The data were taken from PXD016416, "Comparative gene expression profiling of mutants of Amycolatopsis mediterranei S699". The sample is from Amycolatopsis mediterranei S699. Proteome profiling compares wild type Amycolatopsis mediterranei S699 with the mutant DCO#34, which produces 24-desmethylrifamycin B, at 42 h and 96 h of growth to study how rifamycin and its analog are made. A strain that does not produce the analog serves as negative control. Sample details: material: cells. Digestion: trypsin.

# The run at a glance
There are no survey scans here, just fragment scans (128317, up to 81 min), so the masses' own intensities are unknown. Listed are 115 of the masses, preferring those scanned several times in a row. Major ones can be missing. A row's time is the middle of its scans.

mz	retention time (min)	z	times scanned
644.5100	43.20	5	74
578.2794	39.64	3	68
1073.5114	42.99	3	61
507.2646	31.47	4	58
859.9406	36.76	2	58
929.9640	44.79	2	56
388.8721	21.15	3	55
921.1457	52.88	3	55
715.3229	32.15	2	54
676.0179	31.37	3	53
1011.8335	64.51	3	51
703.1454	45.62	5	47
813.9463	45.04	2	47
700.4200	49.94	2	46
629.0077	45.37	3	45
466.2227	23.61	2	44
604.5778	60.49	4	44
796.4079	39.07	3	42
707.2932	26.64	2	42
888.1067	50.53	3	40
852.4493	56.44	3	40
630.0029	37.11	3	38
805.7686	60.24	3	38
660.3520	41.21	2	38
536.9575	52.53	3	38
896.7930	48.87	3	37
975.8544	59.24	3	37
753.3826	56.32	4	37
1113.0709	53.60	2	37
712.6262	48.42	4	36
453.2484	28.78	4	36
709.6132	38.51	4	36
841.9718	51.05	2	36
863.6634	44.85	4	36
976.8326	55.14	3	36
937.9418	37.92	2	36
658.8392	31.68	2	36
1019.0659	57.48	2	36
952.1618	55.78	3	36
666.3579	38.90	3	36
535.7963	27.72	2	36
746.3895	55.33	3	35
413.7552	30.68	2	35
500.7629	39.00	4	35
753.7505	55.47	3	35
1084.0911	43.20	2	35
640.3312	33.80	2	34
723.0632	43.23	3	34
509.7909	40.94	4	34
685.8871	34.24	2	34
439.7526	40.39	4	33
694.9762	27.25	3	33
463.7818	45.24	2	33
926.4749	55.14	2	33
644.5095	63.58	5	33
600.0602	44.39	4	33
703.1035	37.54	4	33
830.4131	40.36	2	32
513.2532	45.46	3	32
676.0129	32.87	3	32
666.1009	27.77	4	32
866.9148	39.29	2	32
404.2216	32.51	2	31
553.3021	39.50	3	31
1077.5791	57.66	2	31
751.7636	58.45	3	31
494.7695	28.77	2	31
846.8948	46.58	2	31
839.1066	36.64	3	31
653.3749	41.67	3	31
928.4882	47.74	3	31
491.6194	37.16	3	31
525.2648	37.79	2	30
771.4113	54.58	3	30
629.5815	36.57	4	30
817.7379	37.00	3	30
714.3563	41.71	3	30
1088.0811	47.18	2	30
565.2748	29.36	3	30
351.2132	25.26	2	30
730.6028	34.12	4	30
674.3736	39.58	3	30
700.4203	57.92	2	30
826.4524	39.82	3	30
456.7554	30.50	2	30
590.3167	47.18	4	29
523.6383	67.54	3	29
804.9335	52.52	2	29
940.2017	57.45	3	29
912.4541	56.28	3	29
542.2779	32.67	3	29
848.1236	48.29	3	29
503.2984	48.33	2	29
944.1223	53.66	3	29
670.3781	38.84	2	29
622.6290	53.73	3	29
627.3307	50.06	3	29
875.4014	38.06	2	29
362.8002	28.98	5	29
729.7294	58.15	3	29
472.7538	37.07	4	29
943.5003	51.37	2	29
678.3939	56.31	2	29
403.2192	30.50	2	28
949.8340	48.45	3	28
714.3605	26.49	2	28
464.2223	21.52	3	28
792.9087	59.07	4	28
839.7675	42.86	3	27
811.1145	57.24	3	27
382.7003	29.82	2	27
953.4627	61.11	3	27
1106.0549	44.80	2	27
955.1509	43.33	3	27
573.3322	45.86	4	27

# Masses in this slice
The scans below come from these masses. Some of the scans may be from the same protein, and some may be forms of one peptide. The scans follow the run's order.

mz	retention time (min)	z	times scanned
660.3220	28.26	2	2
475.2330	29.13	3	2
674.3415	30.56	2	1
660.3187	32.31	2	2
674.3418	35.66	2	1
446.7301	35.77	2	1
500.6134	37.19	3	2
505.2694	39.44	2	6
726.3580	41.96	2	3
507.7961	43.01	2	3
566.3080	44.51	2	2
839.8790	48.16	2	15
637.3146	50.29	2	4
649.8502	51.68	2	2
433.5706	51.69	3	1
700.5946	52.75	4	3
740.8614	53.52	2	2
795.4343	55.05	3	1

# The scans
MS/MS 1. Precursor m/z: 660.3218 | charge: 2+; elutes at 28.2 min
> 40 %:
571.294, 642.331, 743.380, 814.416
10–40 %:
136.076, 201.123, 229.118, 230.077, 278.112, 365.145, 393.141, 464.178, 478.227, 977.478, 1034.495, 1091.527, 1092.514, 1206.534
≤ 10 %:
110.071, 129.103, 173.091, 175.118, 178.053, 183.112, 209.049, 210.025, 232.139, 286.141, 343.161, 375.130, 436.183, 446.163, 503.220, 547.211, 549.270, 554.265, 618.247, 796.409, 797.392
Putative peptide: IDGGYATAPNGAGR
Estimated probability: 0.99
Protein: Succinate-semialdehyde dehydrogenase (NADP+) (RAM_40480, A0A9R0P572)
Annotation: imm Y at 136.076, int. AT at 173.091, y1 at 175.118, a2 at 201.123, b2 at 229.118, int. DGG at 230.077, y2 at 232.139, int. GGY at 278.112, b3 at 286.141, b4 at 343.161, int. DGGY at 393.141, y6-NH3 at 554.265, y6 at 571.294, y7 at 642.331, y8 at 743.380, y9-H2O at 796.409, y9-NH3 at 797.392, y9 at 814.416, y10 at 977.478, y11 at 1034.495, y12 at 1091.527

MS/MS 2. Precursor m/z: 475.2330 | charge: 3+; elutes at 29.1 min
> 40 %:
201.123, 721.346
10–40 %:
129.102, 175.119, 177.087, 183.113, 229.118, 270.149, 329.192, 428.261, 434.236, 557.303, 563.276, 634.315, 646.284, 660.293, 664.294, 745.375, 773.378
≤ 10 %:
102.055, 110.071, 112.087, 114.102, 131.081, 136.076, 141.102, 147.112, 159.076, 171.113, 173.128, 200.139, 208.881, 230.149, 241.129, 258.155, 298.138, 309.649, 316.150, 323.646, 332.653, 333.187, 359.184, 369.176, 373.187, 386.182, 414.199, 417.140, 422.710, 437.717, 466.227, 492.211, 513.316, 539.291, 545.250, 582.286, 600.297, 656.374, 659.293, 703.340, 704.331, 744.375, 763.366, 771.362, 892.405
Putative peptide: no reliable match

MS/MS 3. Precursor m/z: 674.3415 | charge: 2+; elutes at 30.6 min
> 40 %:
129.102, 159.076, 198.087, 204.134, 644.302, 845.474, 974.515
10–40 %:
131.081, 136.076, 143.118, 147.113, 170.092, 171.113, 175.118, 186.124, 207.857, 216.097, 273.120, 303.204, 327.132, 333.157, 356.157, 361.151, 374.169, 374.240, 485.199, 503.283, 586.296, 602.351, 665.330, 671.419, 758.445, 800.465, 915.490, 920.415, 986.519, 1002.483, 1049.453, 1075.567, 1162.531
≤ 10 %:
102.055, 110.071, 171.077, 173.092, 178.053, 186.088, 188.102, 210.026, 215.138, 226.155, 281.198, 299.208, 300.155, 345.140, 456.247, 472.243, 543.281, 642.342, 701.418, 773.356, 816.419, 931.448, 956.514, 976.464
Putative peptide: SANTESGVVEAVGK
Estimated probability: 0.99
Protein: Succinate-semialdehyde dehydrogenase (NADP+) (RAM_40480, A0A9R0P572)
Annotation: imm E at 102.055, y1-H2O at 129.102, a2 at 131.081, int. AV-CO at 143.118, y1 at 147.113, b2 at 159.076, int. AV at 171.113, int. AN at 186.088, int. NT-CO at 188.102, int. NT-H2O at 198.087, y2 at 204.134, int. NT at 216.097, b3 at 273.120, int. VEA at 300.155, y3 at 303.204, int. NTE-H2O at 327.132, int. NTE at 345.140, b4-H2O at 356.157, b4 at 374.169, y4 at 374.240, b5-H2O at 485.199, y5 at 503.283, y12-H2O++ at 586.296, y6 at 602.351, prec-H2O++ at 665.330, y7 at 701.418, y8 at 758.445, y9 at 845.474, y10-H2O at 956.514, y10 at 974.515, y11 at 1075.567
Probable second peptide in the scan: GKIEFEPGEEGR (2+), giving y1 at 175.118, b2 at 186.124, b3 at 299.208, y6 at 644.302, y8 at 920.415, y9 at 1049.453, y10 at 1162.531

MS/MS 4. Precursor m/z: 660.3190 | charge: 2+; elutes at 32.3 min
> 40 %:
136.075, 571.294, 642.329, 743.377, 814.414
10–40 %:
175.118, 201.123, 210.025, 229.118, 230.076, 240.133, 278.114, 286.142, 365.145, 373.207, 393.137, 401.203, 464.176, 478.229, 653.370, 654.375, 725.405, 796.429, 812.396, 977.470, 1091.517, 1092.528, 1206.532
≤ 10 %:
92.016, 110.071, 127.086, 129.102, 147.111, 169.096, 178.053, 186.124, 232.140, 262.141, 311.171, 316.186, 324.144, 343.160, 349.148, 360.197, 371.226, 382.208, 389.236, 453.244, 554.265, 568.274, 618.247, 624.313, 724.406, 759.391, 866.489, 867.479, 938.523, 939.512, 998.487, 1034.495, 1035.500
The same precursor as scan 1, but 4 min later. Recurring here: that scan's y2, y6, y7, y8, y9, y10, y11 and y12.
Putative peptide: IDGGYATAPNGAGR
Estimated probability: 0.99
Protein: Succinate-semialdehyde dehydrogenase (NADP+) (RAM_40480, A0A9R0P572)
Annotation: imm Y at 136.075, int. AP at 169.096, y1 at 175.118, a2 at 201.123, b2 at 229.118, int. DGG at 230.076, y2 at 232.140, int. GGY at 278.114, b3 at 286.142, b4 at 343.160, int. GGYA at 349.148, y4 at 360.197, int. DGGY at 393.137, y6-NH3 at 554.265, y6 at 571.294, y7 at 642.329, y8 at 743.377, y9 at 814.414, y10 at 977.470, y11 at 1034.495, y11 isotope at 1035.500, y12 at 1091.517, y12 isotope at 1092.528, y13 at 1206.532

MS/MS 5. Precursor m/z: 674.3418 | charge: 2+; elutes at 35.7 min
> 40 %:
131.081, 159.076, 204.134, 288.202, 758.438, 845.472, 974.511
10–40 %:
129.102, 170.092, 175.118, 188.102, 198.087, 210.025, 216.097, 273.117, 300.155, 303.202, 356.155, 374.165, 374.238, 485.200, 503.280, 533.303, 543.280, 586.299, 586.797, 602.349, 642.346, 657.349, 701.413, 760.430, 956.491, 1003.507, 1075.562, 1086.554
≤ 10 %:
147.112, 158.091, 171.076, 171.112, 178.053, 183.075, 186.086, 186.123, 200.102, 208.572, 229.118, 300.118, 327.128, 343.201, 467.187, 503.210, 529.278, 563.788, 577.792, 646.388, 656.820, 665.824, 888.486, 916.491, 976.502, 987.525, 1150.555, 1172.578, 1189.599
The same precursor as scan 3, but 5 min later. The peaks in common include that scan's y4, y5, y6, y7, y8, y9, y10 and y11.
Putative peptide: SANTESGVVEAVGK
Estimated probability: 0.99
Protein: Succinate-semialdehyde dehydrogenase (NADP+) (RAM_40480, A0A9R0P572)
Annotation: y1-H2O at 129.102, a2 at 131.081, y1 at 147.112, int. AN-CO at 158.091, b2 at 159.076, int. AV at 171.112, int. AN at 186.086, y2-H2O at 186.123, int. NT-CO at 188.102, int. NT-H2O at 198.087, y2 at 204.134, int. NT at 216.097, int. VE at 229.118, b3 at 273.117, int. VEA at 300.155, y3 at 303.202, b4-H2O at 356.155, b4 at 374.165, y4 at 374.238, b5-H2O at 485.200, b5 at 503.210, y5 at 503.280, y11-H2O++ at 529.278, y12-H2O++ at 586.299, y12-NH3++ at 586.797, y6 at 602.349, prec-NH3++ at 665.824, y7 at 701.413, y8 at 758.438, y9 at 845.472, y10-H2O at 956.491, y10 at 974.511, y11 at 1075.562, y12-NH3 at 1172.578, y12 at 1189.599

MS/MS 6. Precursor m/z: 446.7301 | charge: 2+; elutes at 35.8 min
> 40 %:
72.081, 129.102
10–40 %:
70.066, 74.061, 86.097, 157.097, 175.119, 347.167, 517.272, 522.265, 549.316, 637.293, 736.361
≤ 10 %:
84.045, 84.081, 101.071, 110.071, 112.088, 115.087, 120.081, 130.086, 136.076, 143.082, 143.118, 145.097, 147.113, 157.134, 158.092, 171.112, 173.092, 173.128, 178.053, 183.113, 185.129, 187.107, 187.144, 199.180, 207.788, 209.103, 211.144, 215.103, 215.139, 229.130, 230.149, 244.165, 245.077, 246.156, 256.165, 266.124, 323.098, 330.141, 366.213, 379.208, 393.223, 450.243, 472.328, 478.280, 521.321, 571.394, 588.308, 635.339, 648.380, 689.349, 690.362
Putative peptide: GVVDEFAR
Estimated probability: 0.99
Protein: Succinate-semialdehyde dehydrogenase (NADP+) (RAM_40480, A0A9R0P572)
Annotation: imm V at 72.081, imm E-H2O at 84.045, imm R-NH3 at 112.088, imm F at 120.081, a2 at 129.102, b2 at 157.097, y1-NH3 at 158.092, y1 at 175.119, int. VD-CO at 187.107, int. VD at 215.103, y2-NH3 at 229.130, int. DE at 245.077, y2 at 246.156, b3 at 256.165, y3 at 393.223, y4 at 522.265, y5 at 637.293, y6 at 736.361

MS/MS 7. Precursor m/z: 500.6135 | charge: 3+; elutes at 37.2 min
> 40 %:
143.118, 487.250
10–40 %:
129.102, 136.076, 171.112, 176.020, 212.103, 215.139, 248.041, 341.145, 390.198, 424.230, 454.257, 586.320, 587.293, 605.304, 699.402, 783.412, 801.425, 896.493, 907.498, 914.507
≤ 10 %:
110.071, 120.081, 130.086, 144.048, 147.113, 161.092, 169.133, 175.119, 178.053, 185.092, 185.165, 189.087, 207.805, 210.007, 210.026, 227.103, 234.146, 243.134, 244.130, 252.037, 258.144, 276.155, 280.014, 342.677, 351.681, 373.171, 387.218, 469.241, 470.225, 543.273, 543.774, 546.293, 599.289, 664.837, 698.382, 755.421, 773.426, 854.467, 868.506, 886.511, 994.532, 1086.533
Putative peptide: EGVRYPVLVPNEK
Estimated probability: 0.99
Protein: Hydroxymethylglutaryl-CoA lyase (RAM_04965, A0A9R0NRV3)
Annotation: y1-H2O at 129.102, y1-NH3 at 130.086, imm Y at 136.076, y1 at 147.113, int. PN at 212.103, y4++ at 244.130, a3 at 258.144, y2 at 276.155, int. PNE at 341.145, b6-H2O++ at 342.677, b6++ at 351.681, y3-NH3 at 373.171, y3 at 390.198, b4-H2O at 424.230, y4-H2O at 469.241, y4-NH3 at 470.225, y4 at 487.250, y5 at 586.320, b5-H2O at 587.293, b5 at 605.304, y6 at 699.402, a7 at 773.426, b7-H2O at 783.412, b7 at 801.425, a8 at 886.511, b8-H2O at 896.493, b8 at 914.507

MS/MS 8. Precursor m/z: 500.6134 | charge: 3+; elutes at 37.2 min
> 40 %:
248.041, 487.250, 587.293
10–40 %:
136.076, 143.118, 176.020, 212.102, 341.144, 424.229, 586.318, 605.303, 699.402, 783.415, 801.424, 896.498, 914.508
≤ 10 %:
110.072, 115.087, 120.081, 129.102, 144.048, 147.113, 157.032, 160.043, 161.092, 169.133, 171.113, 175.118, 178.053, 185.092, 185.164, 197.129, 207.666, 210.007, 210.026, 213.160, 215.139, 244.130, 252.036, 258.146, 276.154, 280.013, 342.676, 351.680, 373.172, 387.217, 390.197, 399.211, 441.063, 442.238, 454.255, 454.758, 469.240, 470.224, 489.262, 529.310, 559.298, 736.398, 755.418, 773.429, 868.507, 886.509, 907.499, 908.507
The same precursor as scan 7 and at about the same time. Shared peaks include scan 7's b8, y1, y2, y3, y4, y4++, y5 and y6.
Putative peptide: EGVRYPVLVPNEK
Estimated probability: 0.99
Protein: Hydroxymethylglutaryl-CoA lyase (RAM_04965, A0A9R0NRV3)
Annotation: y1-H2O at 129.102, imm Y at 136.076, y1 at 147.113, int. PV-CO at 169.133, int. VL-CO at 185.164, int. PV at 197.129, int. PN at 212.102, int. VL at 213.160, y4++ at 244.130, a3 at 258.146, y2 at 276.154, int. PNE at 341.144, b6-H2O++ at 342.676, b6++ at 351.680, y3-NH3 at 373.172, y3 at 390.197, b4-H2O at 424.229, b4 at 442.238, y4-H2O at 469.240, y4-NH3 at 470.224, y4 at 487.250, y5 at 586.318, b5-H2O at 587.293, b5 at 605.303, y6 at 699.402, a7 at 773.429, b7-H2O at 783.415, b7 at 801.424, a8 at 886.509, b8-H2O at 896.498, b8 at 914.508

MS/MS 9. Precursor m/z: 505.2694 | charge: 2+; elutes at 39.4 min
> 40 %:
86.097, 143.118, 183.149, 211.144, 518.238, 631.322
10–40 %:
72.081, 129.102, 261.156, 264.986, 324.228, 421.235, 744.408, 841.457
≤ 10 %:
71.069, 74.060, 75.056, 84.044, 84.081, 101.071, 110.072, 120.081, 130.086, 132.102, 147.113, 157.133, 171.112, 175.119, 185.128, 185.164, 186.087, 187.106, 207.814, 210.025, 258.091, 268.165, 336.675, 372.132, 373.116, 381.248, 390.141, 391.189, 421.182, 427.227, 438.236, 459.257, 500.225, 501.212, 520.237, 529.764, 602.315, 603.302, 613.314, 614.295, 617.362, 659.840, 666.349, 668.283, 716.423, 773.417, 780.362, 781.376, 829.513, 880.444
Putative peptide: none found

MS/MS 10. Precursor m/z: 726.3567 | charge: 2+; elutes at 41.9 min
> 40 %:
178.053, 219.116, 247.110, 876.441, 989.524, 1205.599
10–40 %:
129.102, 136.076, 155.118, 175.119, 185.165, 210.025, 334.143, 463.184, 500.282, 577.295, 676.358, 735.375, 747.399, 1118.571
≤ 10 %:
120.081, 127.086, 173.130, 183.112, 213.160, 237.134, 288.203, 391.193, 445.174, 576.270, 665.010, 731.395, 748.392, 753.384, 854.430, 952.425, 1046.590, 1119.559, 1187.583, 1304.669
Putative peptide: M[+15.9949]VSEIEAVSVSER
Estimated probability: 0.99
Protein: YbaB/EbfC DNA-binding family protein (RAM_47800, A0A9R0PJ49)
Annotation: y1 at 175.119, b2-CH4SO at 183.112, a2 at 219.116, b2 at 247.110, b3 at 334.143, y3 at 391.193, b4-H2O at 445.174, b4 at 463.184, b5 at 576.270, y5 at 577.295, y6 at 676.358, y7 at 747.399, y8 at 876.441, y9 at 989.524, y10 at 1118.571, y11-H2O at 1187.583, y11 at 1205.599, y12 at 1304.669

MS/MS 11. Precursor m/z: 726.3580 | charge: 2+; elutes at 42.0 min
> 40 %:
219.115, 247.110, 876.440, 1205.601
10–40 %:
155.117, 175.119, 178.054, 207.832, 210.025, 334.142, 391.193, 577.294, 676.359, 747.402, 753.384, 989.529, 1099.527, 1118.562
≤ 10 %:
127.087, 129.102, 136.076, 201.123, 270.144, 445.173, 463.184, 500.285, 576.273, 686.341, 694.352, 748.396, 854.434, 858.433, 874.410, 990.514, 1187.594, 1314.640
Same precursor as scan 10 and at about the same time. Shared peaks include scan 10's y3, y5, y6, y7, y8, y9, y10 and y11.
Putative peptide: M[+15.9949]VSEIEAVSVSER
Estimated probability: 0.99
Protein: YbaB/EbfC DNA-binding family protein (RAM_47800, A0A9R0PJ49)
Annotation: y1 at 175.119, a2 at 219.115, b2 at 247.110, b3-CH4SO at 270.144, b3 at 334.142, y3 at 391.193, b4-H2O at 445.173, b4 at 463.184, b5 at 576.273, y5 at 577.294, y6 at 676.359, prec-CH4SO++ at 694.352, y7 at 747.402, y8-H2O at 858.433, y8 at 876.440, y9 at 989.529, y10 at 1118.562, y11-H2O at 1187.594, y11 at 1205.601

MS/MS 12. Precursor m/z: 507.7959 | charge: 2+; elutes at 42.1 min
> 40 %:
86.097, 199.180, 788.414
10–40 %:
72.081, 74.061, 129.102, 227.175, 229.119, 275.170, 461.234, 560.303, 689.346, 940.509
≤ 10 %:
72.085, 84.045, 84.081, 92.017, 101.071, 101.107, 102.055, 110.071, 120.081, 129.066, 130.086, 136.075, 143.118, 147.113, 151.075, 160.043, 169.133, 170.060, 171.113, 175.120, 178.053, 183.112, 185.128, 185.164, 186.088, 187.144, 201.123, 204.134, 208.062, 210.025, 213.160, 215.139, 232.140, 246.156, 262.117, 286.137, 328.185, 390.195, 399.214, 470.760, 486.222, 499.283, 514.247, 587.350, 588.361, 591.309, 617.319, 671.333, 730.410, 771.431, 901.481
Putative peptide: LIVEVADAGK
Estimated probability: 0.99
Protein: Lipoprotein (RAM_42140, A0A9R0P607)
Annotation: imm V at 72.081, imm E-H2O at 84.045, imm K-NH3 at 84.081, imm L/I at 86.097, int. AG-CO at 101.071, imm K at 101.107, imm E at 102.055, int. AG at 129.066, y1-H2O at 129.102, y1-NH3 at 130.086, int. VA-CO at 143.118, y1 at 147.113, int. VA at 171.113, int. IV-CO at 185.164, a2 at 199.180, int. VE-CO at 201.123, y2 at 204.134, int. IV at 213.160, b2 at 227.175, int. VE at 229.119, y3 at 275.170, int. VAD at 286.137, int. VEV at 328.185, y4 at 390.195, y5 at 461.234, prec-NH3++ at 499.283, y6 at 560.303, y7-H2O at 671.333, y7 at 689.346, y8 at 788.414

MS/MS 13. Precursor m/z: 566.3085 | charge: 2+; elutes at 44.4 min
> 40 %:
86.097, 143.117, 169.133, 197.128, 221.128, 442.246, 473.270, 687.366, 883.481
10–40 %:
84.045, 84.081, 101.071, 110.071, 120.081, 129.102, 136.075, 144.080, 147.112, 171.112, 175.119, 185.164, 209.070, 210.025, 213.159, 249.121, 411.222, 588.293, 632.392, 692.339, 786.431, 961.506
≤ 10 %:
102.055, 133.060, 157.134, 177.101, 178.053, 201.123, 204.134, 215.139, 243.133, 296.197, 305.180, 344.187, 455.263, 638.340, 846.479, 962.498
Putative peptide: TFPVVDPATGK
Estimated probability: 0.99
Protein: Succinate-semialdehyde dehydrogenase (NADP+) (RAM_40480, A0A9R0P572)
Annotation: imm K-NH3 at 84.081, imm F at 120.081, y1-H2O at 129.102, y1 at 147.112, int. PV-CO at 169.133, int. PV at 197.128, y2 at 204.134, a2 at 221.128, b2 at 249.121, int. PVV at 296.197, y3 at 305.180, y7++ at 344.187, int. PVVD at 411.222, y9++ at 442.246, y5-H2O at 455.263, y5 at 473.270, y6 at 588.293, y7 at 687.366, y8 at 786.431, y9 at 883.481

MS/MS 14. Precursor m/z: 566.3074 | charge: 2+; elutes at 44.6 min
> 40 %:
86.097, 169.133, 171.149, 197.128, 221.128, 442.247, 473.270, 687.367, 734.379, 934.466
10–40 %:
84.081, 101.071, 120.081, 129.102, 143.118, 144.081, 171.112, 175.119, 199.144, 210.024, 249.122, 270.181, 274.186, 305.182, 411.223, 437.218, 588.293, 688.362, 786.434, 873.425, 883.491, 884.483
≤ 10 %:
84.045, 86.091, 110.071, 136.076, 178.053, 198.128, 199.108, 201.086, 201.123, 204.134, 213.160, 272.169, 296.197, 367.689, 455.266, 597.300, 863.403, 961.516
The same precursor as scan 13 and at about the same time. The peaks in common include that scan's y2, y3, y5, y6, y7, y8, y9 and y9++.
Putative peptide: TFPVVDPATGK
Estimated probability: 0.99
Protein: Succinate-semialdehyde dehydrogenase (NADP+) (RAM_40480, A0A9R0P572)
Annotation: imm K-NH3 at 84.081, imm F at 120.081, y1-H2O at 129.102, int. PV-CO at 169.133, int. VV-CO at 171.149, int. PV at 197.128, int. VV at 199.144, y2 at 204.134, a2 at 221.128, b2 at 249.122, int. PVV at 296.197, y3 at 305.182, int. PVVD at 411.223, y9++ at 442.247, y5-H2O at 455.266, y5 at 473.270, y6 at 588.293, y7 at 687.367, y8 at 786.434, y9 at 883.491

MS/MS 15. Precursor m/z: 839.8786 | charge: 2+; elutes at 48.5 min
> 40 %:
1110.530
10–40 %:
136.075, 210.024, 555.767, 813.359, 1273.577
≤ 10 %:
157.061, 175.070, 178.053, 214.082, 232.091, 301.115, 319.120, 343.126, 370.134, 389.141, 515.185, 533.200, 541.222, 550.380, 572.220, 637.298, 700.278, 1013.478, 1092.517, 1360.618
Putative peptide: not identified

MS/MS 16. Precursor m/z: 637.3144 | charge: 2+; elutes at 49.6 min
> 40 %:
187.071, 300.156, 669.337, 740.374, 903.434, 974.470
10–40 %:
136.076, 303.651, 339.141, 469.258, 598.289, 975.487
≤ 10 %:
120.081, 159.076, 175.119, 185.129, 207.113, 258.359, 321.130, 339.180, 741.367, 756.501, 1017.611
Putative peptide: GEIAYAAEFFR
Estimated probability: 0.99
Protein: Succinate-semialdehyde dehydrogenase (NADP+) (RAM_40480, A0A9R0P572)
Annotation: imm F at 120.081, imm Y at 136.076, a2 at 159.076, y1 at 175.119, int. IA at 185.129, b2 at 187.071, b3 at 300.156, y3 at 469.258, y5 at 669.337, y6 at 740.374, y7 at 903.434, y8 at 974.470

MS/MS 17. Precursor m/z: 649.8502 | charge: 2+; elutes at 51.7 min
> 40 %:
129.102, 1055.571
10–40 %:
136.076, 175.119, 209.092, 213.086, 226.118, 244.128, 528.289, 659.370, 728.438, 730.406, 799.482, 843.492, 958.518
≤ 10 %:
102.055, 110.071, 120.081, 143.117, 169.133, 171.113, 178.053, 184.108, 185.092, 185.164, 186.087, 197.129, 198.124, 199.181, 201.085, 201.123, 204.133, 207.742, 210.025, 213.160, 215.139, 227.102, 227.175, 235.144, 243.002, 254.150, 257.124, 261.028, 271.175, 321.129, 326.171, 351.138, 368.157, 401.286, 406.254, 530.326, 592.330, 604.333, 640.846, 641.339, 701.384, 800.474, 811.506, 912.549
Putative peptide: DKPDLAEEILR
Estimated probability: 0.99
Protein: YbaB/EbfC DNA-binding family protein (RAM_47800, A0A9R0PJ49)
Annotation: imm E at 102.055, y1 at 175.119, int. PD-CO at 185.092, int. IL-CO at 199.181, int. AE at 201.085, int. PD at 213.086, b2-H2O at 226.118, b2-NH3 at 227.102, int. IL at 227.175, b2 at 244.128, y2-NH3 at 271.175, int. PDL at 326.171, y3 at 401.286, y9++ at 528.289, y4 at 530.326, y10++ at 592.330, prec-H2O++ at 640.846, prec-NH3++ at 641.339, y5 at 659.370, y6 at 730.406, y7 at 843.492, y8 at 958.518, y9 at 1055.571

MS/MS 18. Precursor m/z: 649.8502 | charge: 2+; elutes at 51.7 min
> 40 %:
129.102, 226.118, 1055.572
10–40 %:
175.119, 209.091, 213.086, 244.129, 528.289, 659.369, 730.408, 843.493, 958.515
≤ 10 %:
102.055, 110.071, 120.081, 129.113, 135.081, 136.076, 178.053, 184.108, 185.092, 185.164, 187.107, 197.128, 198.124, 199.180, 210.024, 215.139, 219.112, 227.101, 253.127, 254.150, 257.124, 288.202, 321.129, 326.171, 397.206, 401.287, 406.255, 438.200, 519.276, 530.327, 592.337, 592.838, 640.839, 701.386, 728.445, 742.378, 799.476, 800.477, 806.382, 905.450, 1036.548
The same precursor as scan 17 and at about the same time. Shared peaks include that scan's y4, y5, y6, y7, y8, y9, y9++ and y10++.
Putative peptide: DKPDLAEEILR
Estimated probability: 0.99
Protein: YbaB/EbfC DNA-binding family protein (RAM_47800, A0A9R0PJ49)
Annotation: imm E at 102.055, imm R at 129.113, y1 at 175.119, int. PD-CO at 185.092, int. PD at 213.086, b2-H2O at 226.118, b2-NH3 at 227.101, b2 at 244.129, y2 at 288.202, int. PDL at 326.171, int. PDLA at 397.206, y3 at 401.287, b4-H2O at 438.200, y9++ at 528.289, y4 at 530.327, y10++ at 592.337, prec-H2O++ at 640.839, y5 at 659.369, y6 at 730.408, y7 at 843.493, y8 at 958.515, y9 at 1055.572

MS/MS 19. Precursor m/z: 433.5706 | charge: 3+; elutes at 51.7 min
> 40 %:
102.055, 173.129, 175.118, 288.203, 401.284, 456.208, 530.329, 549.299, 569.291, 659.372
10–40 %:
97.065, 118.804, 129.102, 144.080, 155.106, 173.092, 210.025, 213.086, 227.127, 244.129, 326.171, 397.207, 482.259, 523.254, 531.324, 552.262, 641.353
The same neutral mass as scan 17, at another charge and at about the same time. The peaks in common include that scan's b2, y1, y3, y4 and y5.
Putative peptide: DKPDLAEEILR
Estimated probability: 0.99
Protein: YbaB/EbfC DNA-binding family protein (RAM_47800, A0A9R0PJ49)
Annotation: imm E at 102.055, y1 at 175.118, int. PD at 213.086, b2 at 244.129, y2 at 288.203, int. PDL at 326.171, int. PDLA at 397.207, y3 at 401.284, b4 at 456.208, y4 at 530.329, b5-NH3 at 552.262, b5 at 569.291, y5-H2O at 641.353, y5 at 659.372

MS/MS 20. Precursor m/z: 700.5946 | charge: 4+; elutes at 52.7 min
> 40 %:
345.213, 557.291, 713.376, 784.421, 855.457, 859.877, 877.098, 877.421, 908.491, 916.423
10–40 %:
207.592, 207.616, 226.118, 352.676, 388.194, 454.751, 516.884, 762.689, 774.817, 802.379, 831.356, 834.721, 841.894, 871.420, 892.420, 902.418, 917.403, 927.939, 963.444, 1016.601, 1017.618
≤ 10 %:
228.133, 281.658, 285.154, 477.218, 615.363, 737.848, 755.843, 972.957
Putative peptide: not identified

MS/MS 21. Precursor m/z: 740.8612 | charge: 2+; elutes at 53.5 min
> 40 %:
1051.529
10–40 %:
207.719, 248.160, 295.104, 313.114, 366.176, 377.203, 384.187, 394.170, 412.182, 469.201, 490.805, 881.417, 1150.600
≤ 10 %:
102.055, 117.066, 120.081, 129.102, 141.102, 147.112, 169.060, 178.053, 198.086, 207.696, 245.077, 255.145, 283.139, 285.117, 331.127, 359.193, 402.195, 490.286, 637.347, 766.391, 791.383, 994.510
Putative peptide: EGGSVGIDEFLETK
Estimated probability: 0.99
Protein: Succinate-semialdehyde dehydrogenase (NADP+) (RAM_40480, A0A9R0P572)
Annotation: a1 at 102.055, imm F at 120.081, y1-H2O at 129.102, y1 at 147.112, b2-H2O at 169.060, int. DE at 245.077, y2 at 248.160, b4-H2O at 313.114, b4 at 331.127, y3-H2O at 359.193, y3 at 377.203, b5-H2O at 412.182, b6-H2O at 469.201, y4 at 490.286, y5 at 637.347, y6 at 766.391, y7 at 881.417, y8 at 994.510, y9 at 1051.529, y10 at 1150.600

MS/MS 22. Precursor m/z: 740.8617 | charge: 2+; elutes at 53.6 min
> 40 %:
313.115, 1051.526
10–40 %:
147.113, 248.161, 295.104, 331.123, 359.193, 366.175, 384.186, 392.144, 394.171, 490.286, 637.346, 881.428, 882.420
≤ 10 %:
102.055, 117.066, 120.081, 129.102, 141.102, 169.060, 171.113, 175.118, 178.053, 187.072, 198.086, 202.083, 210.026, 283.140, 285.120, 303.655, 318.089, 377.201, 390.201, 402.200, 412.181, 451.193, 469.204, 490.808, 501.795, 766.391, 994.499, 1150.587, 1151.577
Same precursor as scan 21 and at about the same time. The peaks in common include that scan's y3, y4, y5, y6, y7, y8, y9 and y10.
Putative peptide: EGGSVGIDEFLETK
Estimated probability: 0.99
Protein: Succinate-semialdehyde dehydrogenase (NADP+) (RAM_40480, A0A9R0P572)
Annotation: a1 at 102.055, imm F at 120.081, y1-H2O at 129.102, y1 at 147.113, b2-H2O at 169.060, int. GI at 171.113, b2 at 187.072, int. GGS at 202.083, y2 at 248.161, b4-H2O at 313.115, b4 at 331.123, y3-H2O at 359.193, y3 at 377.201, int. EFL at 390.201, int. DEF at 392.144, b5-H2O at 412.181, b6-H2O at 469.204, y4 at 490.286, y5 at 637.346, y6 at 766.391, y7 at 881.428, y8 at 994.499, y9 at 1051.526, y10 at 1150.587

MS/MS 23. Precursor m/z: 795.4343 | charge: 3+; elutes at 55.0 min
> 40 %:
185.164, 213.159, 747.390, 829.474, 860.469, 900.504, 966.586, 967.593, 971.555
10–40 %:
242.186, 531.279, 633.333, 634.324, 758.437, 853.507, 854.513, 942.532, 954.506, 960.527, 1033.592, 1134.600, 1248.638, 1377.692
Putative peptide: unassigned

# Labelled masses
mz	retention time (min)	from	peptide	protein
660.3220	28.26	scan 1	IDGGYATAPNGAGR	Succinate-semialdehyde dehydrogenase (NADP+) (A0A9R0P572)
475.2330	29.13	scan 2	unknown	-
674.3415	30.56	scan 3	SANTESGVVEAVGK	Succinate-semialdehyde dehydrogenase (NADP+) (A0A9R0P572)
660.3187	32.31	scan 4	IDGGYATAPNGAGR	Succinate-semialdehyde dehydrogenase (NADP+) (A0A9R0P572)
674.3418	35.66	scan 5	SANTESGVVEAVGK	Succinate-semialdehyde dehydrogenase (NADP+) (A0A9R0P572)
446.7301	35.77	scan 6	GVVDEFAR	Succinate-semialdehyde dehydrogenase (NADP+) (A0A9R0P572)
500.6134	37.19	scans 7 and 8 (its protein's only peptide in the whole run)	EGVRYPVLVPNEK	Hydroxymethylglutaryl-CoA lyase (A0A9R0NRV3) (rests on one peptide)
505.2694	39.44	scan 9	unknown	-
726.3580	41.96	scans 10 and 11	M[+15.9949]VSEIEAVSVSER	YbaB/EbfC DNA-binding family protein (A0A9R0PJ49)
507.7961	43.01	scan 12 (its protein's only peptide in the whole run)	LIVEVADAGK	Lipoprotein (A0A9R0P607) (rests on one peptide)
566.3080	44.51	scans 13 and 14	TFPVVDPATGK	Succinate-semialdehyde dehydrogenase (NADP+) (A0A9R0P572)
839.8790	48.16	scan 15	unknown	-
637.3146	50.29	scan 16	GEIAYAAEFFR	Succinate-semialdehyde dehydrogenase (NADP+) (A0A9R0P572)
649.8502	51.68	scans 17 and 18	DKPDLAEEILR	YbaB/EbfC DNA-binding family protein (A0A9R0PJ49)
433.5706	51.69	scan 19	DKPDLAEEILR	YbaB/EbfC DNA-binding family protein (A0A9R0PJ49)
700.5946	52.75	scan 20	unknown	-
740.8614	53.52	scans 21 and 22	EGGSVGIDEFLETK	Succinate-semialdehyde dehydrogenase (NADP+) (A0A9R0P572)
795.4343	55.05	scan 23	unknown	-

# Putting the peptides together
- Scans 1, 3, 4, 5, 6, 13, 14, 16, 21 and 22: 6 peptides of Succinate-semialdehyde dehydrogenase (NADP+) (RAM_40480, A0A9R0P572). These scans cover residues 2-15, 31-41, 111-121, 130-143, 305-312 and 468-481 of its 487 residues.
- Scans 10, 11, 17, 18 and 19: 2 peptides of YbaB/EbfC DNA-binding family protein (RAM_47800, A0A9R0PJ49). These scans cover residues 25-37 and 64-74 of its 174 residues.